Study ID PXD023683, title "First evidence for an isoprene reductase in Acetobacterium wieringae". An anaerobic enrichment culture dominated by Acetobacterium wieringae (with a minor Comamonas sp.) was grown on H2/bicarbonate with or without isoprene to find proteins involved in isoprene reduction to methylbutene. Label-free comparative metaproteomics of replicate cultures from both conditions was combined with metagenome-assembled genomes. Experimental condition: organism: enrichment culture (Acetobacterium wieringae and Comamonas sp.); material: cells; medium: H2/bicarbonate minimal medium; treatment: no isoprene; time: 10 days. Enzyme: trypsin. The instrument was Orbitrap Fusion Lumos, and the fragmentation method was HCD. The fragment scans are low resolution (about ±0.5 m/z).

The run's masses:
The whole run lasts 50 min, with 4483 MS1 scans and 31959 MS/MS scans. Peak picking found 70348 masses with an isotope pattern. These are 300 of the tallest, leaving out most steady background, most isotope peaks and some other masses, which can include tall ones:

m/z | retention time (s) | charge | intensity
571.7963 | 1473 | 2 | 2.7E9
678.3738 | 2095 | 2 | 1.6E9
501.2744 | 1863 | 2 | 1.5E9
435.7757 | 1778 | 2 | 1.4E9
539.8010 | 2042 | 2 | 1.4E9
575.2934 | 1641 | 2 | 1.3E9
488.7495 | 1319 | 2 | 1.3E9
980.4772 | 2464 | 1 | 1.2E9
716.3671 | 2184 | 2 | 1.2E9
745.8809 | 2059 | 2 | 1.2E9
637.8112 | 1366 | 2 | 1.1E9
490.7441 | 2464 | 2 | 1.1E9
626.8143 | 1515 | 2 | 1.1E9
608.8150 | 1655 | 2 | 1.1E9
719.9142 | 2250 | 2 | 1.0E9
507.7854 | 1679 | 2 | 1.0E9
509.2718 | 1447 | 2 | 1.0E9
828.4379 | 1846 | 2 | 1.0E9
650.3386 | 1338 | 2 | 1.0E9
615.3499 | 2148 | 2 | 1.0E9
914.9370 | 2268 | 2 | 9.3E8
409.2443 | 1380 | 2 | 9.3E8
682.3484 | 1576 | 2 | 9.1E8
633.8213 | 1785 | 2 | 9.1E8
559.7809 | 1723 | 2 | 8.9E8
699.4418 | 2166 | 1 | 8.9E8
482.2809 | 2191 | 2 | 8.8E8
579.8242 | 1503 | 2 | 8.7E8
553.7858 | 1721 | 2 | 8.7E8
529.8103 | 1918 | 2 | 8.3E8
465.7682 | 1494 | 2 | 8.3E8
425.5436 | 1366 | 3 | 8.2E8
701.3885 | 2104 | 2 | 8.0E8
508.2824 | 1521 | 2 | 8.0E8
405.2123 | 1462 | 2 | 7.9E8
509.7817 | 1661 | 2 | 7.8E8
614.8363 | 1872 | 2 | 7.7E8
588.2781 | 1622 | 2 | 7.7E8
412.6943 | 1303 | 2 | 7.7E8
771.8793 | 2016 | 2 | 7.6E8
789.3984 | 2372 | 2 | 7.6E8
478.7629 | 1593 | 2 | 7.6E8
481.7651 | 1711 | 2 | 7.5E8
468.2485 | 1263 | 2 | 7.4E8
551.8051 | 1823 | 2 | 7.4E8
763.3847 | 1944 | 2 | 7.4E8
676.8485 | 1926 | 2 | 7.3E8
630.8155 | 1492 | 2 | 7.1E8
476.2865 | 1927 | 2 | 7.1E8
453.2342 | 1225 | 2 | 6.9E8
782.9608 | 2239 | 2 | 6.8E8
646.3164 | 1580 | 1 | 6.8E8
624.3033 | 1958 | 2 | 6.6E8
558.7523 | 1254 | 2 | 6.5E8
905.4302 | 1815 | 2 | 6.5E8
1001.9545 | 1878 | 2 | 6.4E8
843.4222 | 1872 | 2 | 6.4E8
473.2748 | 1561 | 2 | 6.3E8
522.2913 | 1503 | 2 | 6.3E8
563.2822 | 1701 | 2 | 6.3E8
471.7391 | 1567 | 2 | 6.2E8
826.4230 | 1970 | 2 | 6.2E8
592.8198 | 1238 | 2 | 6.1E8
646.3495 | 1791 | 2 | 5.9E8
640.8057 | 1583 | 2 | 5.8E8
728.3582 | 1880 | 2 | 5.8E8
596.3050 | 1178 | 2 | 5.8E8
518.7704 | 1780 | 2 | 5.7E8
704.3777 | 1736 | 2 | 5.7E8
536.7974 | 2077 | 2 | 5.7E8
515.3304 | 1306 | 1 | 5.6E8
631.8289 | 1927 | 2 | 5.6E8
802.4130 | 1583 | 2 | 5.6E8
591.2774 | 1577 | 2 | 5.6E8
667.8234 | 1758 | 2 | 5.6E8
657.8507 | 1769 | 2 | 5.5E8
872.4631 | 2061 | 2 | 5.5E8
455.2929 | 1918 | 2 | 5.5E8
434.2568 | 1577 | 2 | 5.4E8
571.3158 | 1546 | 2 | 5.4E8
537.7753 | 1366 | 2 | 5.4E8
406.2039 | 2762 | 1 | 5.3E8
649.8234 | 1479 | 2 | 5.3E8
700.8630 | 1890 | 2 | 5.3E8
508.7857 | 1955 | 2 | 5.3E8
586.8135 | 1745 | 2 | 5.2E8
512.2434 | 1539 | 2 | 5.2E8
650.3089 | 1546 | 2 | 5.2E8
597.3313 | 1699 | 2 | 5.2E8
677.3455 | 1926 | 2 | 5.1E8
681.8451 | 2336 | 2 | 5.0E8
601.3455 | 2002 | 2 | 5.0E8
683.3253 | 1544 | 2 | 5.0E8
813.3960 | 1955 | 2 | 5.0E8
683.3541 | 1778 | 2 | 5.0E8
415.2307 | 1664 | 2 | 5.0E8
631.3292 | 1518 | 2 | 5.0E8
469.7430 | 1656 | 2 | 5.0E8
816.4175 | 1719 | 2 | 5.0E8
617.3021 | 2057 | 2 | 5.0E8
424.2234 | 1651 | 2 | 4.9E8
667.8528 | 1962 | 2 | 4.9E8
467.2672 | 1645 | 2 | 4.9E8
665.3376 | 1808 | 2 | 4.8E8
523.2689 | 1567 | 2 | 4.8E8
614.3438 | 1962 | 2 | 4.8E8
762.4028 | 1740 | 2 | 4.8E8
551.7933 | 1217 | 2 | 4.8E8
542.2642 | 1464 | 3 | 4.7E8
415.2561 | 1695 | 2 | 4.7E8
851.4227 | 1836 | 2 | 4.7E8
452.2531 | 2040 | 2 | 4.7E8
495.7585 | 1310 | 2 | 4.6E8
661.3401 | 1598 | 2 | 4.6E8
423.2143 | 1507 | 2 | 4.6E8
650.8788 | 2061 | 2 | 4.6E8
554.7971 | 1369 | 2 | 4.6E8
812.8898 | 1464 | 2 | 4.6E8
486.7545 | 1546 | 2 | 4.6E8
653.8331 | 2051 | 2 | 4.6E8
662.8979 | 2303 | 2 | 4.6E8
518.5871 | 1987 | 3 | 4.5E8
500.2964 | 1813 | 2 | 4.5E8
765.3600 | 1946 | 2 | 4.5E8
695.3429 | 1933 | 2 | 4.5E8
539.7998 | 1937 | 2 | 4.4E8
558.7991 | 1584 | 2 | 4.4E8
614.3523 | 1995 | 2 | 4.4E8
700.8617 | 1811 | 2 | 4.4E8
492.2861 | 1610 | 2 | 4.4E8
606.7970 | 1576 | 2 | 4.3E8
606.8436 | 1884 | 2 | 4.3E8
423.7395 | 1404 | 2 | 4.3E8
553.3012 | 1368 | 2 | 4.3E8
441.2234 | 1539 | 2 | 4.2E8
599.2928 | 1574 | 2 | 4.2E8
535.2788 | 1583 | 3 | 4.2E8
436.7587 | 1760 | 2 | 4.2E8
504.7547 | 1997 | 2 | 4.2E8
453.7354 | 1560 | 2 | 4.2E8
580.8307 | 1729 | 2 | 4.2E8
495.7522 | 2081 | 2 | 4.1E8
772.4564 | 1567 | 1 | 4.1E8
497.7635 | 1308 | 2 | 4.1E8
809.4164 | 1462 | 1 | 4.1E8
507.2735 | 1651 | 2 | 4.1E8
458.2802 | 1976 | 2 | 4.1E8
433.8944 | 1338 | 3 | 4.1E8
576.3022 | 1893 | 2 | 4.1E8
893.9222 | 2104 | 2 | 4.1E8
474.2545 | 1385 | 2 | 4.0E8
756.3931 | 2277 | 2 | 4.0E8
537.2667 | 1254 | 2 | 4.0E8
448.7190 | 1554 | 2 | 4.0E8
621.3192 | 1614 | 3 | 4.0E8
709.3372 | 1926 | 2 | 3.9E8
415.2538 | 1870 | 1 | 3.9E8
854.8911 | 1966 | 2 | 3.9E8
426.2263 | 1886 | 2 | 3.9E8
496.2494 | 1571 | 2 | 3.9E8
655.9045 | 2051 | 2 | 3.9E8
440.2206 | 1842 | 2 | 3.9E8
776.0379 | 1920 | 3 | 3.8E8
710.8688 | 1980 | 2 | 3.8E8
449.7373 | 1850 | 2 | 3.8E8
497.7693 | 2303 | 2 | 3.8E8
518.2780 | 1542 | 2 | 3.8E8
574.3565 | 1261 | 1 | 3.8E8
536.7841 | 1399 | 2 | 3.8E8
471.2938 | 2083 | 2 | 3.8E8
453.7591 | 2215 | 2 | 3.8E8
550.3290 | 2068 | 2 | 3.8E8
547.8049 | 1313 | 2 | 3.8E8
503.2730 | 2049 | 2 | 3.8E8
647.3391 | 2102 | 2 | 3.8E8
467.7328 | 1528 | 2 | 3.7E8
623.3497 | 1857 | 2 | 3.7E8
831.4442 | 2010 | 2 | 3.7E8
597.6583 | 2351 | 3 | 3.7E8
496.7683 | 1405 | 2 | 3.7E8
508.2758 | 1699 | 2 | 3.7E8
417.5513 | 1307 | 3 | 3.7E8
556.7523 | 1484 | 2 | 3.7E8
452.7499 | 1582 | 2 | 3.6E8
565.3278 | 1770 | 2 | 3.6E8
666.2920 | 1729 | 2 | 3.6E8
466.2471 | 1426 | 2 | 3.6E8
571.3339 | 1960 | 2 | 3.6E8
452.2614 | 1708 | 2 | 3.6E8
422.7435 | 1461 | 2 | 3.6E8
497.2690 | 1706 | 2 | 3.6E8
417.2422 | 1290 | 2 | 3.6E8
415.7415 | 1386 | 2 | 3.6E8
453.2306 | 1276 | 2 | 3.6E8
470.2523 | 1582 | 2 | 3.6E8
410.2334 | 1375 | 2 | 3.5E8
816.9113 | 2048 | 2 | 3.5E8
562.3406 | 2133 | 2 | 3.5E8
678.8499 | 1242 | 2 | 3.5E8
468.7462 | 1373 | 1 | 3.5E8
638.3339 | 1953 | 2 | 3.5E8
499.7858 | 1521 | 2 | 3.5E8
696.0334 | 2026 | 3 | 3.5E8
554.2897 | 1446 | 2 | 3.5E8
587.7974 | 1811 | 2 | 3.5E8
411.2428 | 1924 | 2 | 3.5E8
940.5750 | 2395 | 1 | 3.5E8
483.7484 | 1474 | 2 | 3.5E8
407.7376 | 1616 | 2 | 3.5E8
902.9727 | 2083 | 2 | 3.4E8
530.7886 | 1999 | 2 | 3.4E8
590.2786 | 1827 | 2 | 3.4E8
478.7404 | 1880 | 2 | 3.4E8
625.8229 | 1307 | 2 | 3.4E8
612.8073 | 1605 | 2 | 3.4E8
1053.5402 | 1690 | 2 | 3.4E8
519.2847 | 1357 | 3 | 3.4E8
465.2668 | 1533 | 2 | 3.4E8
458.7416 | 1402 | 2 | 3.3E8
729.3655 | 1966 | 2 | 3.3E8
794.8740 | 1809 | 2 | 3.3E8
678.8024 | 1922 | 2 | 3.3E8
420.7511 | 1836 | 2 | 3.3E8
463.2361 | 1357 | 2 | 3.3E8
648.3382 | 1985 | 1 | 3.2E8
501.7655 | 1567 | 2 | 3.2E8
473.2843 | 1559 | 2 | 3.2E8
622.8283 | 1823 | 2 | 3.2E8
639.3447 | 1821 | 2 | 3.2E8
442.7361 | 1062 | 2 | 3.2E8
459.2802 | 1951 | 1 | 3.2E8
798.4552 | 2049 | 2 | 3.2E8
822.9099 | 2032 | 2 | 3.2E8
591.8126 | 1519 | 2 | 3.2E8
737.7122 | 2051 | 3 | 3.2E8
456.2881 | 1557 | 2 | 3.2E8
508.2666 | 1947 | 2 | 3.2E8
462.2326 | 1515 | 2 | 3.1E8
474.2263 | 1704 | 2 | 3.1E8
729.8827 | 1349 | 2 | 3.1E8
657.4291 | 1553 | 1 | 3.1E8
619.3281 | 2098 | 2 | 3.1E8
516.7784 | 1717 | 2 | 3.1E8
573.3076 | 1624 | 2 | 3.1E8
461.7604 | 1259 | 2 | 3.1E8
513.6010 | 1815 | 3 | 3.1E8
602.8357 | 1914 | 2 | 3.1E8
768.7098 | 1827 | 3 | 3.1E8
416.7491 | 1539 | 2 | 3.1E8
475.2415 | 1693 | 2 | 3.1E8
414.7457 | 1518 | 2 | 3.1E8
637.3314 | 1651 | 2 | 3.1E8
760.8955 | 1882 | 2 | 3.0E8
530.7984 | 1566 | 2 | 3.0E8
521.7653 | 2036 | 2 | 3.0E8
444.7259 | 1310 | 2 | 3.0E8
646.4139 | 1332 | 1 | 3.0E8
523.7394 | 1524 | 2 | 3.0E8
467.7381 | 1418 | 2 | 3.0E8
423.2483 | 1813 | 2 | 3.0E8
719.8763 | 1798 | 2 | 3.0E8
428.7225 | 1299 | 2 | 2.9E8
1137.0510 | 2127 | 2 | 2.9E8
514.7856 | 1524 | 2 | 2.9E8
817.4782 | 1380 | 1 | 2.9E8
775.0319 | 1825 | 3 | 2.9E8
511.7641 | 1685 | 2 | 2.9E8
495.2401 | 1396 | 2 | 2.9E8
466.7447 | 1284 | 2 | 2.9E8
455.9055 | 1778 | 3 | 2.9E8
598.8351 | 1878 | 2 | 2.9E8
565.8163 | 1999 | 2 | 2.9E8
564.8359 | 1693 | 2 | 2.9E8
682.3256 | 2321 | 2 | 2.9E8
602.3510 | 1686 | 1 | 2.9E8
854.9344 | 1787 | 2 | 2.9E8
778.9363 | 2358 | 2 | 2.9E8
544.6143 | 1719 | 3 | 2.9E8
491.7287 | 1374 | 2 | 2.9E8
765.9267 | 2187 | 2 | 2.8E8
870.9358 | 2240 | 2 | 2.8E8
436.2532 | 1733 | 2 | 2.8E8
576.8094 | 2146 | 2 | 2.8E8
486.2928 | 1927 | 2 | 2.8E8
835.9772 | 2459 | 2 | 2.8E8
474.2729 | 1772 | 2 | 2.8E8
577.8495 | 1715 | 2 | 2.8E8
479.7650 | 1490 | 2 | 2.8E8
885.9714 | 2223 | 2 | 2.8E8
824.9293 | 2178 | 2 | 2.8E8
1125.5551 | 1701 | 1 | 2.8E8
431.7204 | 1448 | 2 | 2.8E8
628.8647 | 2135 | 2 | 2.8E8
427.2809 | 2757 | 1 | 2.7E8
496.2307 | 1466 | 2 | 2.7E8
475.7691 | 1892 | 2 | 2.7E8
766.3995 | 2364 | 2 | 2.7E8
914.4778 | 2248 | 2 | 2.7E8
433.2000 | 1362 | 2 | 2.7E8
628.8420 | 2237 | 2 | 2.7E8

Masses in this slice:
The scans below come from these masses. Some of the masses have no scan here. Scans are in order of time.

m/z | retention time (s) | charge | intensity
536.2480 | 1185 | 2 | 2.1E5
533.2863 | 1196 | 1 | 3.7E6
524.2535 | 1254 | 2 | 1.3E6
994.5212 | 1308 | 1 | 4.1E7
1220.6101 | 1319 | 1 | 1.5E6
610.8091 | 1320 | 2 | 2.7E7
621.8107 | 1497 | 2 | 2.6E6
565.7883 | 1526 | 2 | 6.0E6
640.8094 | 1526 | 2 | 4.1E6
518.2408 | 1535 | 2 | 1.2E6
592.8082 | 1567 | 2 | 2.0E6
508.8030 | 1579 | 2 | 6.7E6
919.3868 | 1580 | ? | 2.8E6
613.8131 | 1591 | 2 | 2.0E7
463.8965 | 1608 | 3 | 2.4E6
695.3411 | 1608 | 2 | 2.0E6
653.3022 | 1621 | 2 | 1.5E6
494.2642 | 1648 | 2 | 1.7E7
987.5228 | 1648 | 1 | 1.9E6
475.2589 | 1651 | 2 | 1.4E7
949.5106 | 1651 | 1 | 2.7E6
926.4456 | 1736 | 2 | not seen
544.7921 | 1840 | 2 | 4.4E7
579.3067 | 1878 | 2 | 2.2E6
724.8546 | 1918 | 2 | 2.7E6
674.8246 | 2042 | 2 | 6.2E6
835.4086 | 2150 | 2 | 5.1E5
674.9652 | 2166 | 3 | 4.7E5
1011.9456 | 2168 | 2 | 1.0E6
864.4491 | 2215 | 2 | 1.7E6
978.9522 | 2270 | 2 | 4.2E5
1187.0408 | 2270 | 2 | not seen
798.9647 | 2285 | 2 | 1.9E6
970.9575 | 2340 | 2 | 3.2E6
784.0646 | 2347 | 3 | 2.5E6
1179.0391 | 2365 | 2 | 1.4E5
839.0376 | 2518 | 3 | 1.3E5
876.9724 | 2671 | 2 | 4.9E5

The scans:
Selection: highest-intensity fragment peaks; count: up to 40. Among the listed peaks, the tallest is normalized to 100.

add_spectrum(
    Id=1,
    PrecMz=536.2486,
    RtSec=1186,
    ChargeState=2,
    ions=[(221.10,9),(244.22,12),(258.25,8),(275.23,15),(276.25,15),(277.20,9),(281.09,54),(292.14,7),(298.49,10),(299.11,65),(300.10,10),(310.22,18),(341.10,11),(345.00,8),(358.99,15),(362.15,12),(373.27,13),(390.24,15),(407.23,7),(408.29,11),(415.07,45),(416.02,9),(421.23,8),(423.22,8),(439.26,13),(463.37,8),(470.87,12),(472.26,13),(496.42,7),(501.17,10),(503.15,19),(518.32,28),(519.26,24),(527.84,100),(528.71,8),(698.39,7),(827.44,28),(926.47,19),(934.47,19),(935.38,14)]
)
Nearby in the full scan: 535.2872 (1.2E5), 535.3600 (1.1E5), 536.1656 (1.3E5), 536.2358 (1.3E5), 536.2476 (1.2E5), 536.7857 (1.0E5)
Candidates, best first:
1. HGEVMNQEK	highly likely
Marked peaks: 258.25 is y2-H2O, 423.22 is b4, 439.26 is y7 2+, 463.37 is b8 2+, 518.32 is y4, 934.47 is y8, 935.38 is y8 iso1

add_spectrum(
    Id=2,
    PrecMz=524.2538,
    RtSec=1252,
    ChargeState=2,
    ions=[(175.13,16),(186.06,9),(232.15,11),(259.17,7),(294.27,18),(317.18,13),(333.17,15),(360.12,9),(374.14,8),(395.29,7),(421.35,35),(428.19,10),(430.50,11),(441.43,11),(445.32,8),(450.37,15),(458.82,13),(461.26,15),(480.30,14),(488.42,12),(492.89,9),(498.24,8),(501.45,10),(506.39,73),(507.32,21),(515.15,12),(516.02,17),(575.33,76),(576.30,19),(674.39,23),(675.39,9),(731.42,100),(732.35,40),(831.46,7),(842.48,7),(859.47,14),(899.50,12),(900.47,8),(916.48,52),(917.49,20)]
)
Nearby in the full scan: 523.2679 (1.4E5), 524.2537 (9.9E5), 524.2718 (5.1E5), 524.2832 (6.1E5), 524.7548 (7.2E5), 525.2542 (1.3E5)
Candidates, best first:
1. MGQGVNQTGR	almost certain
Marked peaks: 175.13 is y1, 232.15 is y2, 317.18 is b3, 333.17 is y3, 374.14 is b4, 421.35 is y8-H2O 2+, 430.50 is y8 2+, 458.82 is y9 2+, 461.26 is y4, 515.15 is precursor-H2O 2+, 575.33 is y5, 576.30 is y5 iso1, 674.39 is y6, 675.39 is y6 iso1, 731.42 is y7, 732.35 is y7 iso1, 842.48 is y8-NH3, 859.47 is y8, 899.50 is y9-NH3, 900.47 is y9-NH3 iso1, 916.48 is y9, 917.49 is y9 iso1

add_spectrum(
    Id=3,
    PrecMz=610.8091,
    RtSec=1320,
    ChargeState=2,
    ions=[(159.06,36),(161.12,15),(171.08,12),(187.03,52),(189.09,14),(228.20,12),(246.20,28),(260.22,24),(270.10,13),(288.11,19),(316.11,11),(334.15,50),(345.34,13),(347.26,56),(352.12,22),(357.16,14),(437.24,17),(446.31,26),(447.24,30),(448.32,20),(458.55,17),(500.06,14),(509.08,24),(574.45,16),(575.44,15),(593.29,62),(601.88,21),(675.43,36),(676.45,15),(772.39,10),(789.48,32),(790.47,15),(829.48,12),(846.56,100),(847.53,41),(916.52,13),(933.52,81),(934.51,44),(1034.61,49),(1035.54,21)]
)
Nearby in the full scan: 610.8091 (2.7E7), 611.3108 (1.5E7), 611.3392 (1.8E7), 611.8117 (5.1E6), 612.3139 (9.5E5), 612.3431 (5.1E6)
Candidates, best first:
1. GETSGNTQTVVK	almost certain
Marked peaks: 159.06 is a2, 187.03 is b2, 228.20 is y2-H2O, 246.20 is y2, 260.22 is a3, 270.10 is b3-H2O, 288.11 is b3, 345.34 is y3, 357.16 is b4-H2O, 446.31 is y4, 574.45 is y5, 601.88 is precursor-H2O 2+, 675.43 is y6, 676.45 is y6 iso1, 772.39 is y7-NH3, 789.48 is y7, 790.47 is y7 iso1, 829.48 is y8-NH3, 846.56 is y8, 847.53 is y8 iso1, 916.52 is y9-NH3, 933.52 is y9, 934.51 is y9 iso1, 1034.61 is y10, 1035.54 is y10 iso1

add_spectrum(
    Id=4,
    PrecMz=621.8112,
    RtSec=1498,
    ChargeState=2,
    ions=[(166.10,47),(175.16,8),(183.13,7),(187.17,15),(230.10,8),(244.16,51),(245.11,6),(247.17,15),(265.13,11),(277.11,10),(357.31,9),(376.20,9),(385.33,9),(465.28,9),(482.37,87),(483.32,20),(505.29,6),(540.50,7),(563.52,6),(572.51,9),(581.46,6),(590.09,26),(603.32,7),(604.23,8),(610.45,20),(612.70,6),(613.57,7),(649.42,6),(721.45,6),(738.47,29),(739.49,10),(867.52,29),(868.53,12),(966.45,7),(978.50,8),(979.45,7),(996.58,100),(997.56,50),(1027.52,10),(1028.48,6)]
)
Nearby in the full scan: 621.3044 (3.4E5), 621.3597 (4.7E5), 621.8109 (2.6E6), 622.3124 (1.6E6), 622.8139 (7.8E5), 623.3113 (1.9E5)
Candidates, best first:
1. VM(+15.99)EEQQPPLR	almost certain
Marked peaks: 175.16 is y1, 230.10 is b2-NH3, 247.17 is b2, 376.20 is b3, 385.33 is y3, 465.28 is y4-NH3, 482.37 is y4, 483.32 is y4 iso1, 505.29 is b4, 563.52 is y9-H2O 2+, 572.51 is y9 2+, 610.45 is y5, 721.45 is y6-NH3, 738.47 is y6, 739.49 is y6 iso1, 867.52 is y7, 868.53 is y7 iso1, 978.50 is y8-H2O, 996.58 is y8, 997.56 is y8 iso1

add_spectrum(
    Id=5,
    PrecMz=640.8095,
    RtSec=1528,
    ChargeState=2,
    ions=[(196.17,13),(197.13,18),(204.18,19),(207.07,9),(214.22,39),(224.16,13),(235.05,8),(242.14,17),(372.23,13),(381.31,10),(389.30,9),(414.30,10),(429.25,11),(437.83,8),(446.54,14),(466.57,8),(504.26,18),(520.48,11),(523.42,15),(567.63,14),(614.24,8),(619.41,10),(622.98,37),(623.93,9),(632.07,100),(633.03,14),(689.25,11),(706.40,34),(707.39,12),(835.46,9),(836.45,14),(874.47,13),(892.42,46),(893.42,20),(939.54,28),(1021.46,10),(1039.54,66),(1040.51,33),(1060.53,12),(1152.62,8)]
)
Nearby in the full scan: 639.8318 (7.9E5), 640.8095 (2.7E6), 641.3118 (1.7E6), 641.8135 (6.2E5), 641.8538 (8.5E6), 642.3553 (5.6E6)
Candidates, best first:
1. QLFGESDGKDGK	almost certain
Marked peaks: 204.18 is y2, 214.22 is a2, 224.16 is b2-H2O, 242.14 is b2, 372.23 is b3-NH3, 389.30 is b3, 429.25 is b4-NH3 or y4-H2O, 437.83 is y9-H2O 2+, 504.26 is y5, 520.48 is y10 2+, 619.41 is y6, 632.07 is precursor-H2O 2+, 689.25 is y7-NH3, 706.40 is y7, 707.39 is y7 iso1, 835.46 is y8, 874.47 is y9-H2O, 892.42 is y9, 893.42 is y9 iso1, 1021.46 is y10-H2O, 1039.54 is y10, 1040.51 is y10 iso1, 1060.53 is b10-NH3, 1152.62 is y11

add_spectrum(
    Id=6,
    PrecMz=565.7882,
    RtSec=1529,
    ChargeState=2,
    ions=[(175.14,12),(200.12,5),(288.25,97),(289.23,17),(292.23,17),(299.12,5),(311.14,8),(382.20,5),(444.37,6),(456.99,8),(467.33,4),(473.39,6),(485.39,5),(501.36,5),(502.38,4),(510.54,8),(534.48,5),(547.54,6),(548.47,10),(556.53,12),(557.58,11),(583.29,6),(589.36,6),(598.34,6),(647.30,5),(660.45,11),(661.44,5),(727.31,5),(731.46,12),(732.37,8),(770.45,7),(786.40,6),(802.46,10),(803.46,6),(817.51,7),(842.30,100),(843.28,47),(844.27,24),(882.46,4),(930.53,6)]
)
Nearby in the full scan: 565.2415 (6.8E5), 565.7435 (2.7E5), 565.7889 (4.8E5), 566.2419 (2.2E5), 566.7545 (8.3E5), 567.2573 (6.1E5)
Candidates, best first: no confident match

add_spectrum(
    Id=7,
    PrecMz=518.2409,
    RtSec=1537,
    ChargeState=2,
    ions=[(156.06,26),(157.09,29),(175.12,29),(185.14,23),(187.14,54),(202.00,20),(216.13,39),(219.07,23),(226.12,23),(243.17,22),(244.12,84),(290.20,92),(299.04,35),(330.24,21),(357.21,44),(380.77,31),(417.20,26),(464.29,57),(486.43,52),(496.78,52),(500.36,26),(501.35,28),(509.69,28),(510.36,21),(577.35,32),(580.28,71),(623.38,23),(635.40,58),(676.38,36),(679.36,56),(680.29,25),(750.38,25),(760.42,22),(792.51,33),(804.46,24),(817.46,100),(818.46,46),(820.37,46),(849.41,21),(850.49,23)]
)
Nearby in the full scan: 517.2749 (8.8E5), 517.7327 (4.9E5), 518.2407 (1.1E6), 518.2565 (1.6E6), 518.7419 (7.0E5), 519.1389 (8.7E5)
Candidates, best first:
1. NELVYSSSH	almost certain
Marked peaks: 156.06 is y1, 216.13 is a2, 226.12 is b2-H2O, 243.17 is y2, 244.12 is b2, 330.24 is y3, 357.21 is b3, 417.20 is y4, 580.28 is y5, 679.36 is y6, 680.29 is y6 iso1, 792.51 is y7

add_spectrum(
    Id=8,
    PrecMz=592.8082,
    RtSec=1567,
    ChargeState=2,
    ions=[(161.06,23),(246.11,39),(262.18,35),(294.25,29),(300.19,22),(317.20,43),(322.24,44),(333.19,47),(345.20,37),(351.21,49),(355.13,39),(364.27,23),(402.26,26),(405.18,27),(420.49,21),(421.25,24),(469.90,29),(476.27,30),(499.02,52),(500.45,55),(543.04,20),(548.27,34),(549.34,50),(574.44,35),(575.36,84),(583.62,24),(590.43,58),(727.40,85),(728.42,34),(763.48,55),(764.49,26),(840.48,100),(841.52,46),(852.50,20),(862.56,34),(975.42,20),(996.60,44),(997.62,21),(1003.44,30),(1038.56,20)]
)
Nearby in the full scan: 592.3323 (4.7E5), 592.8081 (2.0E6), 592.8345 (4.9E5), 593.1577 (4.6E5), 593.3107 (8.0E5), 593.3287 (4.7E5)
Candidates, best first:
1. GMGVIHSAVADK	almost certain
Marked peaks: 161.06 is a2, 246.11 is b3, 262.18 is y2, 317.20 is a4, 333.19 is y3, 345.20 is b4, 364.27 is y7 2+, 499.02 is y10 2+, 583.62 is precursor-H2O 2+, 590.43 is y6, 727.40 is y7, 728.42 is y7 iso1, 840.48 is y8, 841.52 is y8 iso1, 852.50 is b9, 996.60 is y10, 997.62 is y10 iso1, 1038.56 is b11

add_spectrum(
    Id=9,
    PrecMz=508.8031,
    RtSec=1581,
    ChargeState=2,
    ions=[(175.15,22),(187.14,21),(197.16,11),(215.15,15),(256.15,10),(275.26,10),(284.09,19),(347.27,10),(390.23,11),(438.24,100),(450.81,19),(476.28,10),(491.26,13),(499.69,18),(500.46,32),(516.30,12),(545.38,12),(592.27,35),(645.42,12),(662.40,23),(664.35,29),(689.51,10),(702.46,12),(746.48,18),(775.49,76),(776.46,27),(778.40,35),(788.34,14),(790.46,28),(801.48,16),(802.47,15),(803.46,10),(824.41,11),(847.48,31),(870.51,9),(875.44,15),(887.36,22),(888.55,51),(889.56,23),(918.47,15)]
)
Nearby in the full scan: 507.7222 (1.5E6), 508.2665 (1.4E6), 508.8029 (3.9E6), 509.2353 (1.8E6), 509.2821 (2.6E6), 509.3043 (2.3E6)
Candidates, best first:
1. KLLADESIK	almost certain
Marked peaks: 347.27 is y3, 476.28 is y4, 499.69 is precursor-H2O 2+, 645.42 is y6-NH3, 662.40 is y6, 775.49 is y7, 776.46 is y7 iso1, 870.51 is b8, 888.55 is y8, 889.56 is y8 iso1

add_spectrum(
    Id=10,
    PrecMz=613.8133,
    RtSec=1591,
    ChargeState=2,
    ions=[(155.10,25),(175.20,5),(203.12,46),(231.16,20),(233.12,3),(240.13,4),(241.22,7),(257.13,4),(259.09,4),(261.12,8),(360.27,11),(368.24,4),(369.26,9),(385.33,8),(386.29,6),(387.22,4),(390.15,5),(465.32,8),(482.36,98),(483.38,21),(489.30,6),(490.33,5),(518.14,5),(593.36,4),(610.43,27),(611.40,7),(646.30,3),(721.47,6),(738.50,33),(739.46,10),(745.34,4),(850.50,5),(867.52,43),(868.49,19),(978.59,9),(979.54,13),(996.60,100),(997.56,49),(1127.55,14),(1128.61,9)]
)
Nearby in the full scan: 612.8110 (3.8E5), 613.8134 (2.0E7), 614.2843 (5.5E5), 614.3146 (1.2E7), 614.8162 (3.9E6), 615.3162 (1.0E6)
Relative to scan 4, this peptide measures about 16.00 Da lighter. The peaks in common include scan 4's y1, y3, y4, y5, y6, y7 and y8. Moved by the same mass: scan 4's b2 to 231.16, b3 to 360.27, b4 to 489.30.
Candidates, best first:
1. VMEEQQPPLR	almost certain
Marked peaks: 175.20 is y1, 203.12 is a2, 231.16 is b2, 360.27 is b3, 368.24 is y3-NH3, 385.33 is y3, 465.32 is y4-NH3, 482.36 is y4, 483.38 is y4 iso1, 489.30 is b4, 593.36 is y5-NH3, 610.43 is y5, 611.40 is y5 iso1, 721.47 is y6-NH3, 738.50 is y6, 739.46 is y6 iso1, 745.34 is b6, 850.50 is y7-NH3, 867.52 is y7, 868.49 is y7 iso1, 978.59 is y8-H2O, 979.54 is y8-NH3, 996.60 is y8, 997.56 is y8 iso1, 1127.55 is y9, 1128.61 is y9 iso1

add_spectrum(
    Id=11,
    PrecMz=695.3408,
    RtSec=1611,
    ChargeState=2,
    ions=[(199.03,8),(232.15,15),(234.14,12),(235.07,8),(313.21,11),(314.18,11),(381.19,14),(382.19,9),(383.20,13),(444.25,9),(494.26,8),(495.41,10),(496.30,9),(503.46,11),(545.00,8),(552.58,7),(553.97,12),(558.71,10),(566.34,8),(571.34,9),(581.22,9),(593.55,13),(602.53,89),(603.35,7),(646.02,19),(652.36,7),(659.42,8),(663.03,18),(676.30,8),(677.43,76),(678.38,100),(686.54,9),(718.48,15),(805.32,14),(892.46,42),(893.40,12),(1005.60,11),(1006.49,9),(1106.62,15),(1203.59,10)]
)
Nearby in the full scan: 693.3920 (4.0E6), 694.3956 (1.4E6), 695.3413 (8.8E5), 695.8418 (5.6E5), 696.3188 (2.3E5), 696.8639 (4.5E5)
Candidates, best first:
1. VSPTISSHSFDGR	almost certain
Marked peaks: 232.15 is y2, 494.26 is y4, 503.46 is y9 2+, 545.00 is y10-H2O 2+, 553.97 is y10 2+, 581.22 is y5, 593.55 is y11-H2O 2+, 602.53 is y11 2+, 646.02 is y12 2+, 686.54 is precursor-H2O 2+, 718.48 is y6, 805.32 is y7, 892.46 is y8, 893.40 is y8 iso1, 1005.60 is y9, 1106.62 is y10, 1203.59 is y11

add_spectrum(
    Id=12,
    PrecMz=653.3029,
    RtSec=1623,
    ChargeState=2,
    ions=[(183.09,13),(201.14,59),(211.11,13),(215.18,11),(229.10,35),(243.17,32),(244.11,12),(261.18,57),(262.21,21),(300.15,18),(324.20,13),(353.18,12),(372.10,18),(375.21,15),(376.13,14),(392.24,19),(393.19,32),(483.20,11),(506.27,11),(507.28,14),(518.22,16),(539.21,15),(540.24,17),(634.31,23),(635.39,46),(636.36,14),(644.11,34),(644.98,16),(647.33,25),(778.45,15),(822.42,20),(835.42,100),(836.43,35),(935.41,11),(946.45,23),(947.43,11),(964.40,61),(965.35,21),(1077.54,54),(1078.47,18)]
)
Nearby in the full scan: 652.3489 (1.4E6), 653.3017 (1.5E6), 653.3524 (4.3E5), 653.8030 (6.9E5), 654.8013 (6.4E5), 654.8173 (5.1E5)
Candidates, best first:
1. EVLEGMEEQNK	almost certain
Marked peaks: 201.14 is a2, 211.11 is b2-H2O, 229.10 is b2, 243.17 is y2-H2O, 261.18 is y2, 324.20 is b3-H2O, 483.20 is y8 2+, 518.22 is y4, 539.21 is y9 2+, 644.11 is precursor-H2O 2+, 647.33 is y5, 778.45 is y6, 835.42 is y7, 836.43 is y7 iso1, 946.45 is y8-H2O, 964.40 is y8, 965.35 is y8 iso1, 1077.54 is y9, 1078.47 is y9 iso1

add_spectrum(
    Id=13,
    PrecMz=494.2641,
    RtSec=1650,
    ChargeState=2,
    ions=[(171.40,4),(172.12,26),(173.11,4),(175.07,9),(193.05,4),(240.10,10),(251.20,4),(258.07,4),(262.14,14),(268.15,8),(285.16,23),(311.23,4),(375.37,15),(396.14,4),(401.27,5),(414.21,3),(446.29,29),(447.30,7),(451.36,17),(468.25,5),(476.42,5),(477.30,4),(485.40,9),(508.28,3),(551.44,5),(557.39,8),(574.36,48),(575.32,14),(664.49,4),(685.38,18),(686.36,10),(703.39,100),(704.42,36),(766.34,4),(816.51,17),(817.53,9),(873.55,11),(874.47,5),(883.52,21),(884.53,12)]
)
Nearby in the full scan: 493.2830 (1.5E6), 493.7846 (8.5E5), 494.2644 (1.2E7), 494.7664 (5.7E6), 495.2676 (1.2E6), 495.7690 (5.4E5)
Candidates, best first:
1. NGLEQAISR	almost certain
Marked peaks: 172.12 is b2, 175.07 is y1, 262.14 is y2, 268.15 is b3-NH3, 285.16 is b3, 375.37 is y3, 396.14 is b4-H2O, 414.21 is b4, 446.29 is y4, 447.30 is y4 iso1, 485.40 is precursor-H2O 2+, 557.39 is y5-NH3, 574.36 is y5, 575.32 is y5 iso1, 685.38 is y6-H2O, 703.39 is y6, 704.42 is y6 iso1, 816.51 is y7, 817.53 is y7 iso1, 873.55 is y8, 874.47 is y8 iso1

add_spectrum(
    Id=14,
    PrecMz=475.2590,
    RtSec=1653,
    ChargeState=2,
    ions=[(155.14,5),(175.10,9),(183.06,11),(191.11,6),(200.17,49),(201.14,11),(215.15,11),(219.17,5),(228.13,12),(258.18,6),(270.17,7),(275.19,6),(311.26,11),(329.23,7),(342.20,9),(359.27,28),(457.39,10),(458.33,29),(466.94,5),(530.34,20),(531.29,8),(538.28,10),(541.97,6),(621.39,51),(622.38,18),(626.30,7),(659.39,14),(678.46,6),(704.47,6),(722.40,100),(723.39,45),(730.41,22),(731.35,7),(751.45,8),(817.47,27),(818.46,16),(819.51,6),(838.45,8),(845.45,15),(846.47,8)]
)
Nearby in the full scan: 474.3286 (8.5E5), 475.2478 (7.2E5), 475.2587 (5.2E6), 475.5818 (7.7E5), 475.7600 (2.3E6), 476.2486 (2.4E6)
Candidates, best first:
1. NLTYVPSR	almost certain
Marked peaks: 175.10 is y1, 200.17 is a2, 228.13 is b2, 311.26 is b3-H2O or y5 2+, 329.23 is b3, 342.20 is y3-NH3, 359.27 is y3, 458.33 is y4, 621.39 is y5, 622.38 is y5 iso1, 704.47 is y6-H2O, 722.40 is y6, 723.39 is y6 iso1, 817.47 is y7-H2O

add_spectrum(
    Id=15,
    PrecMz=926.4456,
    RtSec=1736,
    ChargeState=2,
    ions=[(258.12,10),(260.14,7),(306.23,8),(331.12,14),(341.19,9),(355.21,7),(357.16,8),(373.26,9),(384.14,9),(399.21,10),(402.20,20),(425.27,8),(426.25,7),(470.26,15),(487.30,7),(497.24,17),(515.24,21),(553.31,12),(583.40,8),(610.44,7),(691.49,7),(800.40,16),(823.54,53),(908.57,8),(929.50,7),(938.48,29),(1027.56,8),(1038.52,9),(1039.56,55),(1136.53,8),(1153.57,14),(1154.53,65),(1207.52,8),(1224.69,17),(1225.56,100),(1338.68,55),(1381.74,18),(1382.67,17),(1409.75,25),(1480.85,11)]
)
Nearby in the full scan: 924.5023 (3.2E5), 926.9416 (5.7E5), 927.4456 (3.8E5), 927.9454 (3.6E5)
Candidates, best first:
1. LSGDAALADTNGNVQSYR	almost certain
Marked peaks: 258.12 is b3, 355.21 is b4-H2O, 373.26 is b4, 425.27 is y3, 487.30 is a6, 497.24 is b6-H2O, 515.24 is b6, 553.31 is y4, 610.44 is b7-H2O, 823.54 is y7, 1038.52 is y9, 1136.53 is y10-NH3, 1153.57 is y10, 1207.52 is y11-NH3, 1224.69 is y11, 1409.75 is b15-H2O

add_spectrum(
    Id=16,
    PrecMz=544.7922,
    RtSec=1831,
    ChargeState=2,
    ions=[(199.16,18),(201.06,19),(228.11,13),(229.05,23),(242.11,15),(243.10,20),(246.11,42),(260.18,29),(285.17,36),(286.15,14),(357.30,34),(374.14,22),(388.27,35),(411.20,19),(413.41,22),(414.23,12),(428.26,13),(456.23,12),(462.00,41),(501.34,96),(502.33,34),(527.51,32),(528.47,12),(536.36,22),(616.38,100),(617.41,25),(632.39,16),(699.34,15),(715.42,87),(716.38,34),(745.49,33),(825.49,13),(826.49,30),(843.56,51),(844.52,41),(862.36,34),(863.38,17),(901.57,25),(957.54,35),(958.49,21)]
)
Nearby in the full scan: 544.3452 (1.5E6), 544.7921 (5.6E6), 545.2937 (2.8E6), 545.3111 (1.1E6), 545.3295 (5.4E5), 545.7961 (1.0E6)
Candidates, best first:
1. MNQVDIGAIK	almost certain
Marked peaks: 228.11 is b2-H2O, 229.05 is b2-NH3, 242.11 is y2-H2O, 243.10 is y2-NH3, 246.11 is b2, 260.18 is y2, 374.14 is b3, 388.27 is y4, 413.41 is y8-H2O 2+, 456.23 is b4-NH3, 501.34 is y5, 502.33 is y5 iso1, 616.38 is y6, 617.41 is y6 iso1, 715.42 is y7, 716.38 is y7 iso1, 825.49 is y8-H2O, 826.49 is y8-NH3, 843.56 is y8, 957.54 is y9, 958.49 is y9 iso1

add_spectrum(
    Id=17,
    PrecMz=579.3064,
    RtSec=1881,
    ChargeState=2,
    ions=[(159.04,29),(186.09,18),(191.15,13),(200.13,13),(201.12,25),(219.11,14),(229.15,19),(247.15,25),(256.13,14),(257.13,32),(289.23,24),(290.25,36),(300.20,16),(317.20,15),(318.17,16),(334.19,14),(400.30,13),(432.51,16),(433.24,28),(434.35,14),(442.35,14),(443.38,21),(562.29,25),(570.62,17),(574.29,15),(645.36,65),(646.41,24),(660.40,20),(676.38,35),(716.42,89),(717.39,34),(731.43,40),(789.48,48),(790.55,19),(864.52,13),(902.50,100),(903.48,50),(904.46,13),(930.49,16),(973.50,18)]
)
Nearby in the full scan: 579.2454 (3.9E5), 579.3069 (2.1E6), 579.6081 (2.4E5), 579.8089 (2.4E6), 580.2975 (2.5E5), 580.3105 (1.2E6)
Candidates, best first:
1. AAIWAANDVAR	highly likely
Marked peaks: 159.04 is imm. W, 229.15 is y2-NH3, 256.13 is b3, 442.35 is b4, 570.62 is precursor-H2O 2+, 574.29 is y5, 645.36 is y6, 646.41 is y6 iso1, 716.42 is y7, 717.39 is y7 iso1, 902.50 is y8, 903.48 is y8 iso1

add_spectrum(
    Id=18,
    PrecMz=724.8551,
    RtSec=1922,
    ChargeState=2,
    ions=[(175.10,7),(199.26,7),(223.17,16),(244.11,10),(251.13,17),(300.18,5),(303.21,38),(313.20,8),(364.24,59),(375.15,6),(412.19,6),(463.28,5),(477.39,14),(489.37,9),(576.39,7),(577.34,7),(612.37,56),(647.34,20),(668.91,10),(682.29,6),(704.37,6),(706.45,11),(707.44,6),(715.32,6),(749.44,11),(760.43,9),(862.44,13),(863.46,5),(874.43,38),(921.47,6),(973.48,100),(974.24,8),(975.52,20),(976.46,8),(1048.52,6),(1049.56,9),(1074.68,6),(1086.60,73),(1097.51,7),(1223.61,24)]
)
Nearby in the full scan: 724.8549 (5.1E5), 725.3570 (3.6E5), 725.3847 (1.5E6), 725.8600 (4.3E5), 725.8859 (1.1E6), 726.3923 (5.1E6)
Candidates, best first:
1. ENMVLITDESAAR	more likely than not
Marked peaks: 175.10 is y1, 244.11 is b2, 300.18 is y3-NH3, 375.15 is b3, 682.29 is b6-H2O, 749.44 is y7, 862.44 is y8, 863.46 is y8 iso1, 975.52 is y9, 976.46 is y9 iso1, 1074.68 is y10

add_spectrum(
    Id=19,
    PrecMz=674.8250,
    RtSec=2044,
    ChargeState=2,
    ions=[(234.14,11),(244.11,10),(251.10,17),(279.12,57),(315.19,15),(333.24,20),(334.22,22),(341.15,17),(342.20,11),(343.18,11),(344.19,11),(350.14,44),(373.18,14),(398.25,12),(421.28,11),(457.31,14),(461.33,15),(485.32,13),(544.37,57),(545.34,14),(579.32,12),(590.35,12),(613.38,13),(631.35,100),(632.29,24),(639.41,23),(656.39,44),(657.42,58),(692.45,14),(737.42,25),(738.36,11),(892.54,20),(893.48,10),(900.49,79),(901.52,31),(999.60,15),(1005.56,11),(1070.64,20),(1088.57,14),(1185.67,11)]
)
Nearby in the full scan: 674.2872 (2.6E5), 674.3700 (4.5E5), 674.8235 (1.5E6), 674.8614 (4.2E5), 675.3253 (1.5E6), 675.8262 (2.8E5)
Candidates, best first:
1. YDAVYFENLSK	almost certain
Marked peaks: 234.14 is y2, 251.10 is a2, 279.12 is b2, 350.14 is b3, 421.28 is a4, 461.33 is y4, 590.35 is y5, 737.42 is y6, 738.36 is y6 iso1, 900.49 is y7, 901.52 is y7 iso1, 999.60 is y8, 1070.64 is y9, 1185.67 is y10

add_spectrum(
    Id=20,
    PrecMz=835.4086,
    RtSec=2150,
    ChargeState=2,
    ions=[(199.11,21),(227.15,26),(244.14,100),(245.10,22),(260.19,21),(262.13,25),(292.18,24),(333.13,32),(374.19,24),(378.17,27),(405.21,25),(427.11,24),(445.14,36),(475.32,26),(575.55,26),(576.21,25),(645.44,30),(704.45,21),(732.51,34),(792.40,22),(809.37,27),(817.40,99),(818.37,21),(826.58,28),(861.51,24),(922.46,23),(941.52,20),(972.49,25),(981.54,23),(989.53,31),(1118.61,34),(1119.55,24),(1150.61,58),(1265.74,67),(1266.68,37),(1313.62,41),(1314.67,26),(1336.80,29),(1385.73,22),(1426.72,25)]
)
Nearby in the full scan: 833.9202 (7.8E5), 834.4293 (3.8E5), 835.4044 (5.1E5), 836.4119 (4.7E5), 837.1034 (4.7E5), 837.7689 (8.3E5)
Candidates, best first:
1. ANHGGEENILDYIPK	less likely
2. YDSANEQLQTYLPK	less likely
Different peptides fit this precursor.
Marked peaks for the leading candidate: 227.15 is y2-NH3, 244.14 is y2, 405.21 is b8 2+, 792.40 is b8-NH3, 809.37 is b8, 826.58 is precursor-H2O 2+, 861.51 is y7, 922.46 is b9, 1150.61 is b11, 1313.62 is b12, 1314.67 is b12 iso1, 1426.72 is b13

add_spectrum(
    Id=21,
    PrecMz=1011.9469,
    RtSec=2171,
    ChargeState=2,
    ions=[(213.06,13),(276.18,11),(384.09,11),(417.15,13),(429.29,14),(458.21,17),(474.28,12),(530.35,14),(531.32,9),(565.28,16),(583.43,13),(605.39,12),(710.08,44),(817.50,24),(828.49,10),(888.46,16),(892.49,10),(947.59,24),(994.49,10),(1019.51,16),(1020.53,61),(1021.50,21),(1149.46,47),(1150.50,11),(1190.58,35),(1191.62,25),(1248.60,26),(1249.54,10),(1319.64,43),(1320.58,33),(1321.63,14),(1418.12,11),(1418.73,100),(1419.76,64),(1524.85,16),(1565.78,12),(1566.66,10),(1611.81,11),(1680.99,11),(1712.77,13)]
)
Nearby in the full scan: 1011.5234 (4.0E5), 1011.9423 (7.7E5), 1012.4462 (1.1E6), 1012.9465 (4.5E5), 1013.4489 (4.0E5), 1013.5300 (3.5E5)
Candidates, best first:
1. GDMGPFPMGNMAGTEGQGLR	highly likely
Marked peaks: 276.18 is a3, 458.21 is b5, 530.35 is y5, 605.39 is b6, 710.08 is y14 2+, 817.50 is y8, 888.46 is y9, 1019.51 is y10, 1190.58 is y12, 1191.62 is y12 iso1, 1321.63 is y13, 1418.73 is y14, 1419.76 is y14 iso1, 1565.78 is y15, 1566.66 is y15 iso1

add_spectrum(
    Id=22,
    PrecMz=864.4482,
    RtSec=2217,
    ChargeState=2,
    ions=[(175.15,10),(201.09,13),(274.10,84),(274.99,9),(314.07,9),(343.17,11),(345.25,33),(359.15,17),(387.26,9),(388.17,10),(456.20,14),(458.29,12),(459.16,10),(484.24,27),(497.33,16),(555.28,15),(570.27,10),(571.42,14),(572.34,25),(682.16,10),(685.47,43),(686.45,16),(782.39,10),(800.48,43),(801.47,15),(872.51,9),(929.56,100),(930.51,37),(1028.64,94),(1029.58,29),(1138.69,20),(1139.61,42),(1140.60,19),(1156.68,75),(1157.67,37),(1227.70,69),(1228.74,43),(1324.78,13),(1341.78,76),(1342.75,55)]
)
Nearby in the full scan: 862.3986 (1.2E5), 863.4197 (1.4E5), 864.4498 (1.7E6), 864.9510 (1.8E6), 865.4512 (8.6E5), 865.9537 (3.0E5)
Candidates, best first:
1. TGDINAQVEDNLLGIR	almost certain
Marked peaks: 175.15 is y1, 274.10 is b3, 345.25 is y3, 359.15 is a4, 387.26 is b4, 458.29 is y4, 484.24 is b5-NH3, 555.28 is b6-NH3, 571.42 is y5, 572.34 is b6, 685.47 is y6, 686.45 is y6 iso1, 782.39 is b8-NH3, 800.48 is y7, 801.47 is y7 iso1, 929.56 is y8, 930.51 is y8 iso1, 1028.64 is y9, 1029.58 is y9 iso1, 1138.69 is y10-H2O, 1139.61 is b11-H2O or y10-NH3, 1156.68 is y10, 1157.67 is y10 iso1, 1227.70 is y11, 1228.74 is y11 iso1, 1324.78 is y12-NH3, 1341.78 is y12, 1342.75 is y12 iso1

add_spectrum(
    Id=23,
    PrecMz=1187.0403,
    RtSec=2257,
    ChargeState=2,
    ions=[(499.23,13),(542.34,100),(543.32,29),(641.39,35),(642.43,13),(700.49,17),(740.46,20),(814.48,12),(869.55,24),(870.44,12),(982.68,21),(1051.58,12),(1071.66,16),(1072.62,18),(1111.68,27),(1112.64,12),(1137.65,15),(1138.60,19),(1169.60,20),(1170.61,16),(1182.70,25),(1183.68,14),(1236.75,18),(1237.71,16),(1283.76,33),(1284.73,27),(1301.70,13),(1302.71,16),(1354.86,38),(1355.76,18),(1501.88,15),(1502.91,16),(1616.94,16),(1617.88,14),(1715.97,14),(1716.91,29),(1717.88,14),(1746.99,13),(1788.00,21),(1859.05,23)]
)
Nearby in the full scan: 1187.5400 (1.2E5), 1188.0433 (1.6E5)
Candidates, best first:
1. YGMM(+15.99)EEDFATAELEVVPAGAAR	about even
2. YGM(+15.99)MEEDFATAELEVVPAGAAR	about even
The fragments leave the site open.
Marked peaks for the leading candidate: 499.23 is b4, 542.34 is y6, 543.32 is y6 iso1, 641.39 is y7, 740.46 is y8, 869.55 is y9, 870.44 is y9 iso1, 982.68 is y10, 1111.68 is y11, 1112.64 is y11 iso1, 1182.70 is y12, 1183.68 is y12 iso1, 1283.76 is y13, 1284.73 is y13 iso1, 1354.86 is y14, 1355.76 is y14 iso1, 1501.88 is y15, 1502.91 is y15 iso1, 1616.94 is y16, 1617.88 is y16 iso1

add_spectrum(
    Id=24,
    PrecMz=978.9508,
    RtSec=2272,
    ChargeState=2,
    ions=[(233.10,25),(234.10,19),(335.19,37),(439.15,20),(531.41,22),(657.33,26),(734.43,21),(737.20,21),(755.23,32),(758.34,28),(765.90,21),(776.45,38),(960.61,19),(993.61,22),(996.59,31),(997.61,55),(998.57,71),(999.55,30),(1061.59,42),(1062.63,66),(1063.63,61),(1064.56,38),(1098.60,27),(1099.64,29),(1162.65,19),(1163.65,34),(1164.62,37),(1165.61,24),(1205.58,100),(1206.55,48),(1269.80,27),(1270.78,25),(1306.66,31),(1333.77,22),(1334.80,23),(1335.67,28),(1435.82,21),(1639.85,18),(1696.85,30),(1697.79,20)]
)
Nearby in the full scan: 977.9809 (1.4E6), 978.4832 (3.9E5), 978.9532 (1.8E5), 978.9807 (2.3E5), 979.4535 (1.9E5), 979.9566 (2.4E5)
Candidates, best first:
1. M(+15.99)IGGFETPDSGDILFEGR	highly likely
Marked peaks: 233.10 is a2, 734.43 is y6 or b7-H2O, 993.61 is y9, 1205.58 is y11, 1206.55 is y11 iso1, 1306.66 is y12, 1435.82 is y13, 1639.85 is y15, 1696.85 is y16, 1697.79 is y16 iso1

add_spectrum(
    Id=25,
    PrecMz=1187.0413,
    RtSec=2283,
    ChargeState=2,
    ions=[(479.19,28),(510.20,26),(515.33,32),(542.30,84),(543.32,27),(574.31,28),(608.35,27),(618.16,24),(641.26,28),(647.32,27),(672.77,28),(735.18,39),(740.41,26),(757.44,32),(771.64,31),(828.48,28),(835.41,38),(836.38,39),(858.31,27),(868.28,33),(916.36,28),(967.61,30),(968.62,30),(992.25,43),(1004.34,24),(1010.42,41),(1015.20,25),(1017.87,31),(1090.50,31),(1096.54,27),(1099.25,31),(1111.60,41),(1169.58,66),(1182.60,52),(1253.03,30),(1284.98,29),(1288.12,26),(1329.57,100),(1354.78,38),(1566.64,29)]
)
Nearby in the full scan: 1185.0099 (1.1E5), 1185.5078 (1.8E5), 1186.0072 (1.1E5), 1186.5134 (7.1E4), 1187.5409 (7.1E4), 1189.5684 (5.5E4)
Candidates, best first:
1. YGMM(+15.99)EEDFATAELEVVPAGAAR	about even
2. YGM(+15.99)MEEDFATAELEVVPAGAAR	about even
The fragments leave the site open.
Marked peaks for the leading candidate: 542.30 is y6, 543.32 is y6 iso1, 641.26 is y7, 740.41 is y8, 757.44 is b6, 1090.50 is b9, 1096.54 is y21-H2O 2+, 1111.60 is y11, 1182.60 is y12, 1354.78 is y14

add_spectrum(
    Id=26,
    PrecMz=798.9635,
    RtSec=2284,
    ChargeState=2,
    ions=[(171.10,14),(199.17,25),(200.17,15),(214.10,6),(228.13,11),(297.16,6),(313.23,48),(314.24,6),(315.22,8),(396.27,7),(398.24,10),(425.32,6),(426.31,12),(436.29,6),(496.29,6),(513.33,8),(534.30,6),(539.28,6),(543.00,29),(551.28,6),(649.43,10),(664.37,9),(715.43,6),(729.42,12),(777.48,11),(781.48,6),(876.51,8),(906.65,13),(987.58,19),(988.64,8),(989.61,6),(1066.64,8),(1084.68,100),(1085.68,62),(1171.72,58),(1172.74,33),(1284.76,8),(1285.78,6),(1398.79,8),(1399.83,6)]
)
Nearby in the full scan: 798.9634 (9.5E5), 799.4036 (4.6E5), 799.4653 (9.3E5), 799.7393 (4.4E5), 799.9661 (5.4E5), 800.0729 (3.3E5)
Candidates, best first:
1. VVNISPPILLDTTSK	almost certain
Marked peaks: 171.10 is a2, 199.17 is b2, 313.23 is b3, 398.24 is a4, 426.31 is b4, 436.29 is y4, 496.29 is b5-NH3, 513.33 is b5, 534.30 is y5-NH3, 543.00 is y10 2+, 551.28 is y5, 664.37 is y6, 777.48 is y7, 987.58 is y9, 988.64 is y9 iso1, 1066.64 is y10-H2O, 1084.68 is y10, 1085.68 is y10 iso1, 1171.72 is y11, 1172.74 is y11 iso1, 1284.76 is y12, 1285.78 is y12 iso1, 1398.79 is y13, 1399.83 is y13 iso1

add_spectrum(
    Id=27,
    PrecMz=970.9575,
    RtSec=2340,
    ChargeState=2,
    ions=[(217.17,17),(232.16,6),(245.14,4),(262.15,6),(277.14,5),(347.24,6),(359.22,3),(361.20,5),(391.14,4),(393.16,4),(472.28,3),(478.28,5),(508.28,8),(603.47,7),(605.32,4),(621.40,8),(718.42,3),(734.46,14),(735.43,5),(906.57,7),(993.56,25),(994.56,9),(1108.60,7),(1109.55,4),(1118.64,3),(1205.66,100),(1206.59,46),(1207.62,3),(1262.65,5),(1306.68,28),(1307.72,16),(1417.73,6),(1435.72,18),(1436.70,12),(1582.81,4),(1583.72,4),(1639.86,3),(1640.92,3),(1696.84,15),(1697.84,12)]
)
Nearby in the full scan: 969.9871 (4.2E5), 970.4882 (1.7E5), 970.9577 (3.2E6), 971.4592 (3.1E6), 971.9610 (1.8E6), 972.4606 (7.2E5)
Relative to scan 24, this peptide measures about 15.99 Da lighter. The peaks in common include scan 24's y9, y11, y12, y13, y15 and y16.
Candidates, best first:
1. MIGGFETPDSGDILFEGR	almost certain
Marked peaks: 217.17 is a2, 232.16 is y2, 245.14 is b2, 359.22 is b4, 361.20 is y3, 478.28 is a5, 508.28 is y4, 621.40 is y5, 734.46 is y6, 735.43 is y6 iso1, 906.57 is y8, 993.56 is y9, 994.56 is y9 iso1, 1108.60 is y10, 1109.55 is y10 iso1, 1205.66 is y11, 1206.59 is y11 iso1, 1306.68 is y12, 1307.72 is y12 iso1, 1417.73 is y13-H2O, 1435.72 is y13, 1436.70 is y13 iso1, 1582.81 is y14, 1583.72 is y14 iso1, 1639.86 is y15, 1640.92 is y15 iso1, 1696.84 is y16, 1697.84 is y16 iso1

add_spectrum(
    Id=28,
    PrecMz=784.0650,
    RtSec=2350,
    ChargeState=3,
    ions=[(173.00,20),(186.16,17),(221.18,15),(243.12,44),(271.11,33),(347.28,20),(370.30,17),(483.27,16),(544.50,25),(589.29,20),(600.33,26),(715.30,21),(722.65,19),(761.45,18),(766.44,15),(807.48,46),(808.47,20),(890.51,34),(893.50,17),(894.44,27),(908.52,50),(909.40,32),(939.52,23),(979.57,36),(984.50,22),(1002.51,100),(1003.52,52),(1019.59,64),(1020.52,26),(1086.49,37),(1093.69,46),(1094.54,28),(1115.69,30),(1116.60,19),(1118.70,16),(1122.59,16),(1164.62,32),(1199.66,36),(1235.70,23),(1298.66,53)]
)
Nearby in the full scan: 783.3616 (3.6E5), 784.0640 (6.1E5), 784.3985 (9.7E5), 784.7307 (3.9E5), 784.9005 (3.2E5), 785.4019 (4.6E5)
Candidates, best first:
1. KDGVTVDETGIAANATSMLESLK	almost certain
Marked peaks: 347.28 is y3, 483.27 is b5-H2O, 589.29 is y5, 600.33 is b6, 715.30 is b7, 807.48 is y7, 808.47 is y7 iso1, 890.51 is y8-H2O, 908.52 is y8, 909.40 is y8 iso1, 979.57 is y9, 984.50 is b10-H2O, 1002.51 is b10 or b20 2+, 1093.69 is y10, 1094.54 is y10 iso1, 1115.69 is b11, 1116.60 is b11 iso1, 1164.62 is y11, 1235.70 is y12

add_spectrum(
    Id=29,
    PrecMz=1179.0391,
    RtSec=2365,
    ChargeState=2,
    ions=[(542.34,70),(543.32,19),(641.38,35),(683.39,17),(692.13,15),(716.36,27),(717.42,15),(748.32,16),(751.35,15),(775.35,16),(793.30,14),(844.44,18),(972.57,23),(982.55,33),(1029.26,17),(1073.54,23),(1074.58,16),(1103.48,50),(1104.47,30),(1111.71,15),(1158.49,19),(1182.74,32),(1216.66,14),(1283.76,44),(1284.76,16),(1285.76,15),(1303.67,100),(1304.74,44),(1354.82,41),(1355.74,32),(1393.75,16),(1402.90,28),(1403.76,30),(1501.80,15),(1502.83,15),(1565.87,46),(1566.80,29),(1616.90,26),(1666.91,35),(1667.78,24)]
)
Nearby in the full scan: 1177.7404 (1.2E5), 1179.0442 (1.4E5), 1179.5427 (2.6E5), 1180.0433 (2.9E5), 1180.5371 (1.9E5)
Candidates, best first:
1. YGMMEEDFATAELEVVPAGAAR	highly likely
Marked peaks: 542.34 is y6, 543.32 is y6 iso1, 641.38 is y7, 751.35 is y15 2+, 982.55 is y10, 1111.71 is y11, 1158.49 is b10-NH3, 1182.74 is y12, 1283.76 is y13, 1284.76 is y13 iso1, 1354.82 is y14, 1355.74 is y14 iso1, 1501.80 is y15, 1502.83 is y15 iso1, 1616.90 is y16

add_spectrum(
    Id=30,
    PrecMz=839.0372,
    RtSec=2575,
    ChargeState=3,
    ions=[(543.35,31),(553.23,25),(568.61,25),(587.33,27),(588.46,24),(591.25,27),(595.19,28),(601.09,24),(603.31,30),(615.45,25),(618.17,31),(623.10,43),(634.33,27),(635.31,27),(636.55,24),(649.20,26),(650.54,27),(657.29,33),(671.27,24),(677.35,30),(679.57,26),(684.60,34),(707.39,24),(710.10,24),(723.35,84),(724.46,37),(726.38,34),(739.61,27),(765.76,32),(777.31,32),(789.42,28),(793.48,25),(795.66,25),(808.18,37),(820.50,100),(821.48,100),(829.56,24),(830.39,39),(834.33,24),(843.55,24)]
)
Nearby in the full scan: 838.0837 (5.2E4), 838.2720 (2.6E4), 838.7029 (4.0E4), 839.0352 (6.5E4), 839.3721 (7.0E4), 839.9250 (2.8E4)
Candidates, best first: unknown

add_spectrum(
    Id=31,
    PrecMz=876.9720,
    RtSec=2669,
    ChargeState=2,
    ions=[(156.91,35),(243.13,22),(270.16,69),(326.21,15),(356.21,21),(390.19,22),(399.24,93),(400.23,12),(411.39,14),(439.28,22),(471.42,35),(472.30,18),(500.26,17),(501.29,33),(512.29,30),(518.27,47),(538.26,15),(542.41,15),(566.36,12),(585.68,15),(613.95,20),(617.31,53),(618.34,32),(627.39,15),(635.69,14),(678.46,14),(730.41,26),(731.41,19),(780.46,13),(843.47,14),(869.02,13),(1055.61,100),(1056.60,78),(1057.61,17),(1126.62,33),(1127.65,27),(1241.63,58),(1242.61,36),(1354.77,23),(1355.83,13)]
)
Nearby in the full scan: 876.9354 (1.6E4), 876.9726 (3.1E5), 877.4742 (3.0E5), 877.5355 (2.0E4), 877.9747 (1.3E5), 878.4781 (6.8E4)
Candidates, best first:
1. (+43.01)-LLELDAPDIIVQNEK	highly likely
Marked peaks: 156.91 is b1, 270.16 is b2, 390.19 is y3, 399.24 is b3, 400.23 is b3 iso1, 500.26 is y4-H2O, 512.29 is b4, 518.27 is y4, 617.31 is y5, 627.39 is b5, 730.41 is y6, 843.47 is y7, 1055.61 is y9, 1056.60 is y9 iso1, 1126.62 is y10, 1127.65 is y10 iso1, 1241.63 is y11, 1242.61 is y11 iso1, 1354.77 is y12, 1355.83 is y12 iso1

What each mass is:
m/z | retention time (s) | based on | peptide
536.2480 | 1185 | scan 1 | HGEVMNQEK
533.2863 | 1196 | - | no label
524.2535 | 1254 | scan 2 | MGQGVNQTGR
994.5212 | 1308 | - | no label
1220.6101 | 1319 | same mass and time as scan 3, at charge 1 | GETSGNTQTVVK
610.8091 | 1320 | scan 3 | GETSGNTQTVVK
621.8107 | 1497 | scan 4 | VM(+15.99)EEQQPPLR
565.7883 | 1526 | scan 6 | no label
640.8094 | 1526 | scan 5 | QLFGESDGKDGK
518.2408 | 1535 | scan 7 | NELVYSSSH
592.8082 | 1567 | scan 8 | GMGVIHSAVADK
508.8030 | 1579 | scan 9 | KLLADESIK
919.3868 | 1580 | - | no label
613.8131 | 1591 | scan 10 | VMEEQQPPLR
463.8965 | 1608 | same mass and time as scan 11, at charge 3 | VSPTISSHSFDGR
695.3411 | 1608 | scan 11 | VSPTISSHSFDGR
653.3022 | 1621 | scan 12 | EVLEGMEEQNK
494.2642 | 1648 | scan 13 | NGLEQAISR
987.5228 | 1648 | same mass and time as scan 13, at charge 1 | NGLEQAISR
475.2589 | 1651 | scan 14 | NLTYVPSR
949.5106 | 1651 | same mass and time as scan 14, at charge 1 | NLTYVPSR
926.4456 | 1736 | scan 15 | LSGDAALADTNGNVQSYR
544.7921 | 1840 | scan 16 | MNQVDIGAIK
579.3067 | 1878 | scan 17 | AAIWAANDVAR
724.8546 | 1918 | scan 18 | ENMVLITDESAAR (uncertain)
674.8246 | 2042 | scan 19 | YDAVYFENLSK
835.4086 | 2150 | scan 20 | ANHGGEENILDYIPK (only a guess)
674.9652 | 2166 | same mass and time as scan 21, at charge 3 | GDMGPFPMGNMAGTEGQGLR
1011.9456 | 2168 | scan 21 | GDMGPFPMGNMAGTEGQGLR
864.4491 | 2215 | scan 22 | TGDINAQVEDNLLGIR
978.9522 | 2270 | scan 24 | M(+15.99)IGGFETPDSGDILFEGR
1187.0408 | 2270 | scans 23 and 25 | YGMM(+15.99)EEDFATAELEVVPAGAAR (site uncertain)
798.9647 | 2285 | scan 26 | VVNISPPILLDTTSK
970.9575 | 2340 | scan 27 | MIGGFETPDSGDILFEGR
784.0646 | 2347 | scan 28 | KDGVTVDETGIAANATSMLESLK
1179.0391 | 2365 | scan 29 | YGMMEEDFATAELEVVPAGAAR
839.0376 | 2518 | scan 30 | no label
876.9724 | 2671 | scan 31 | (+43.01)-LLELDAPDIIVQNEK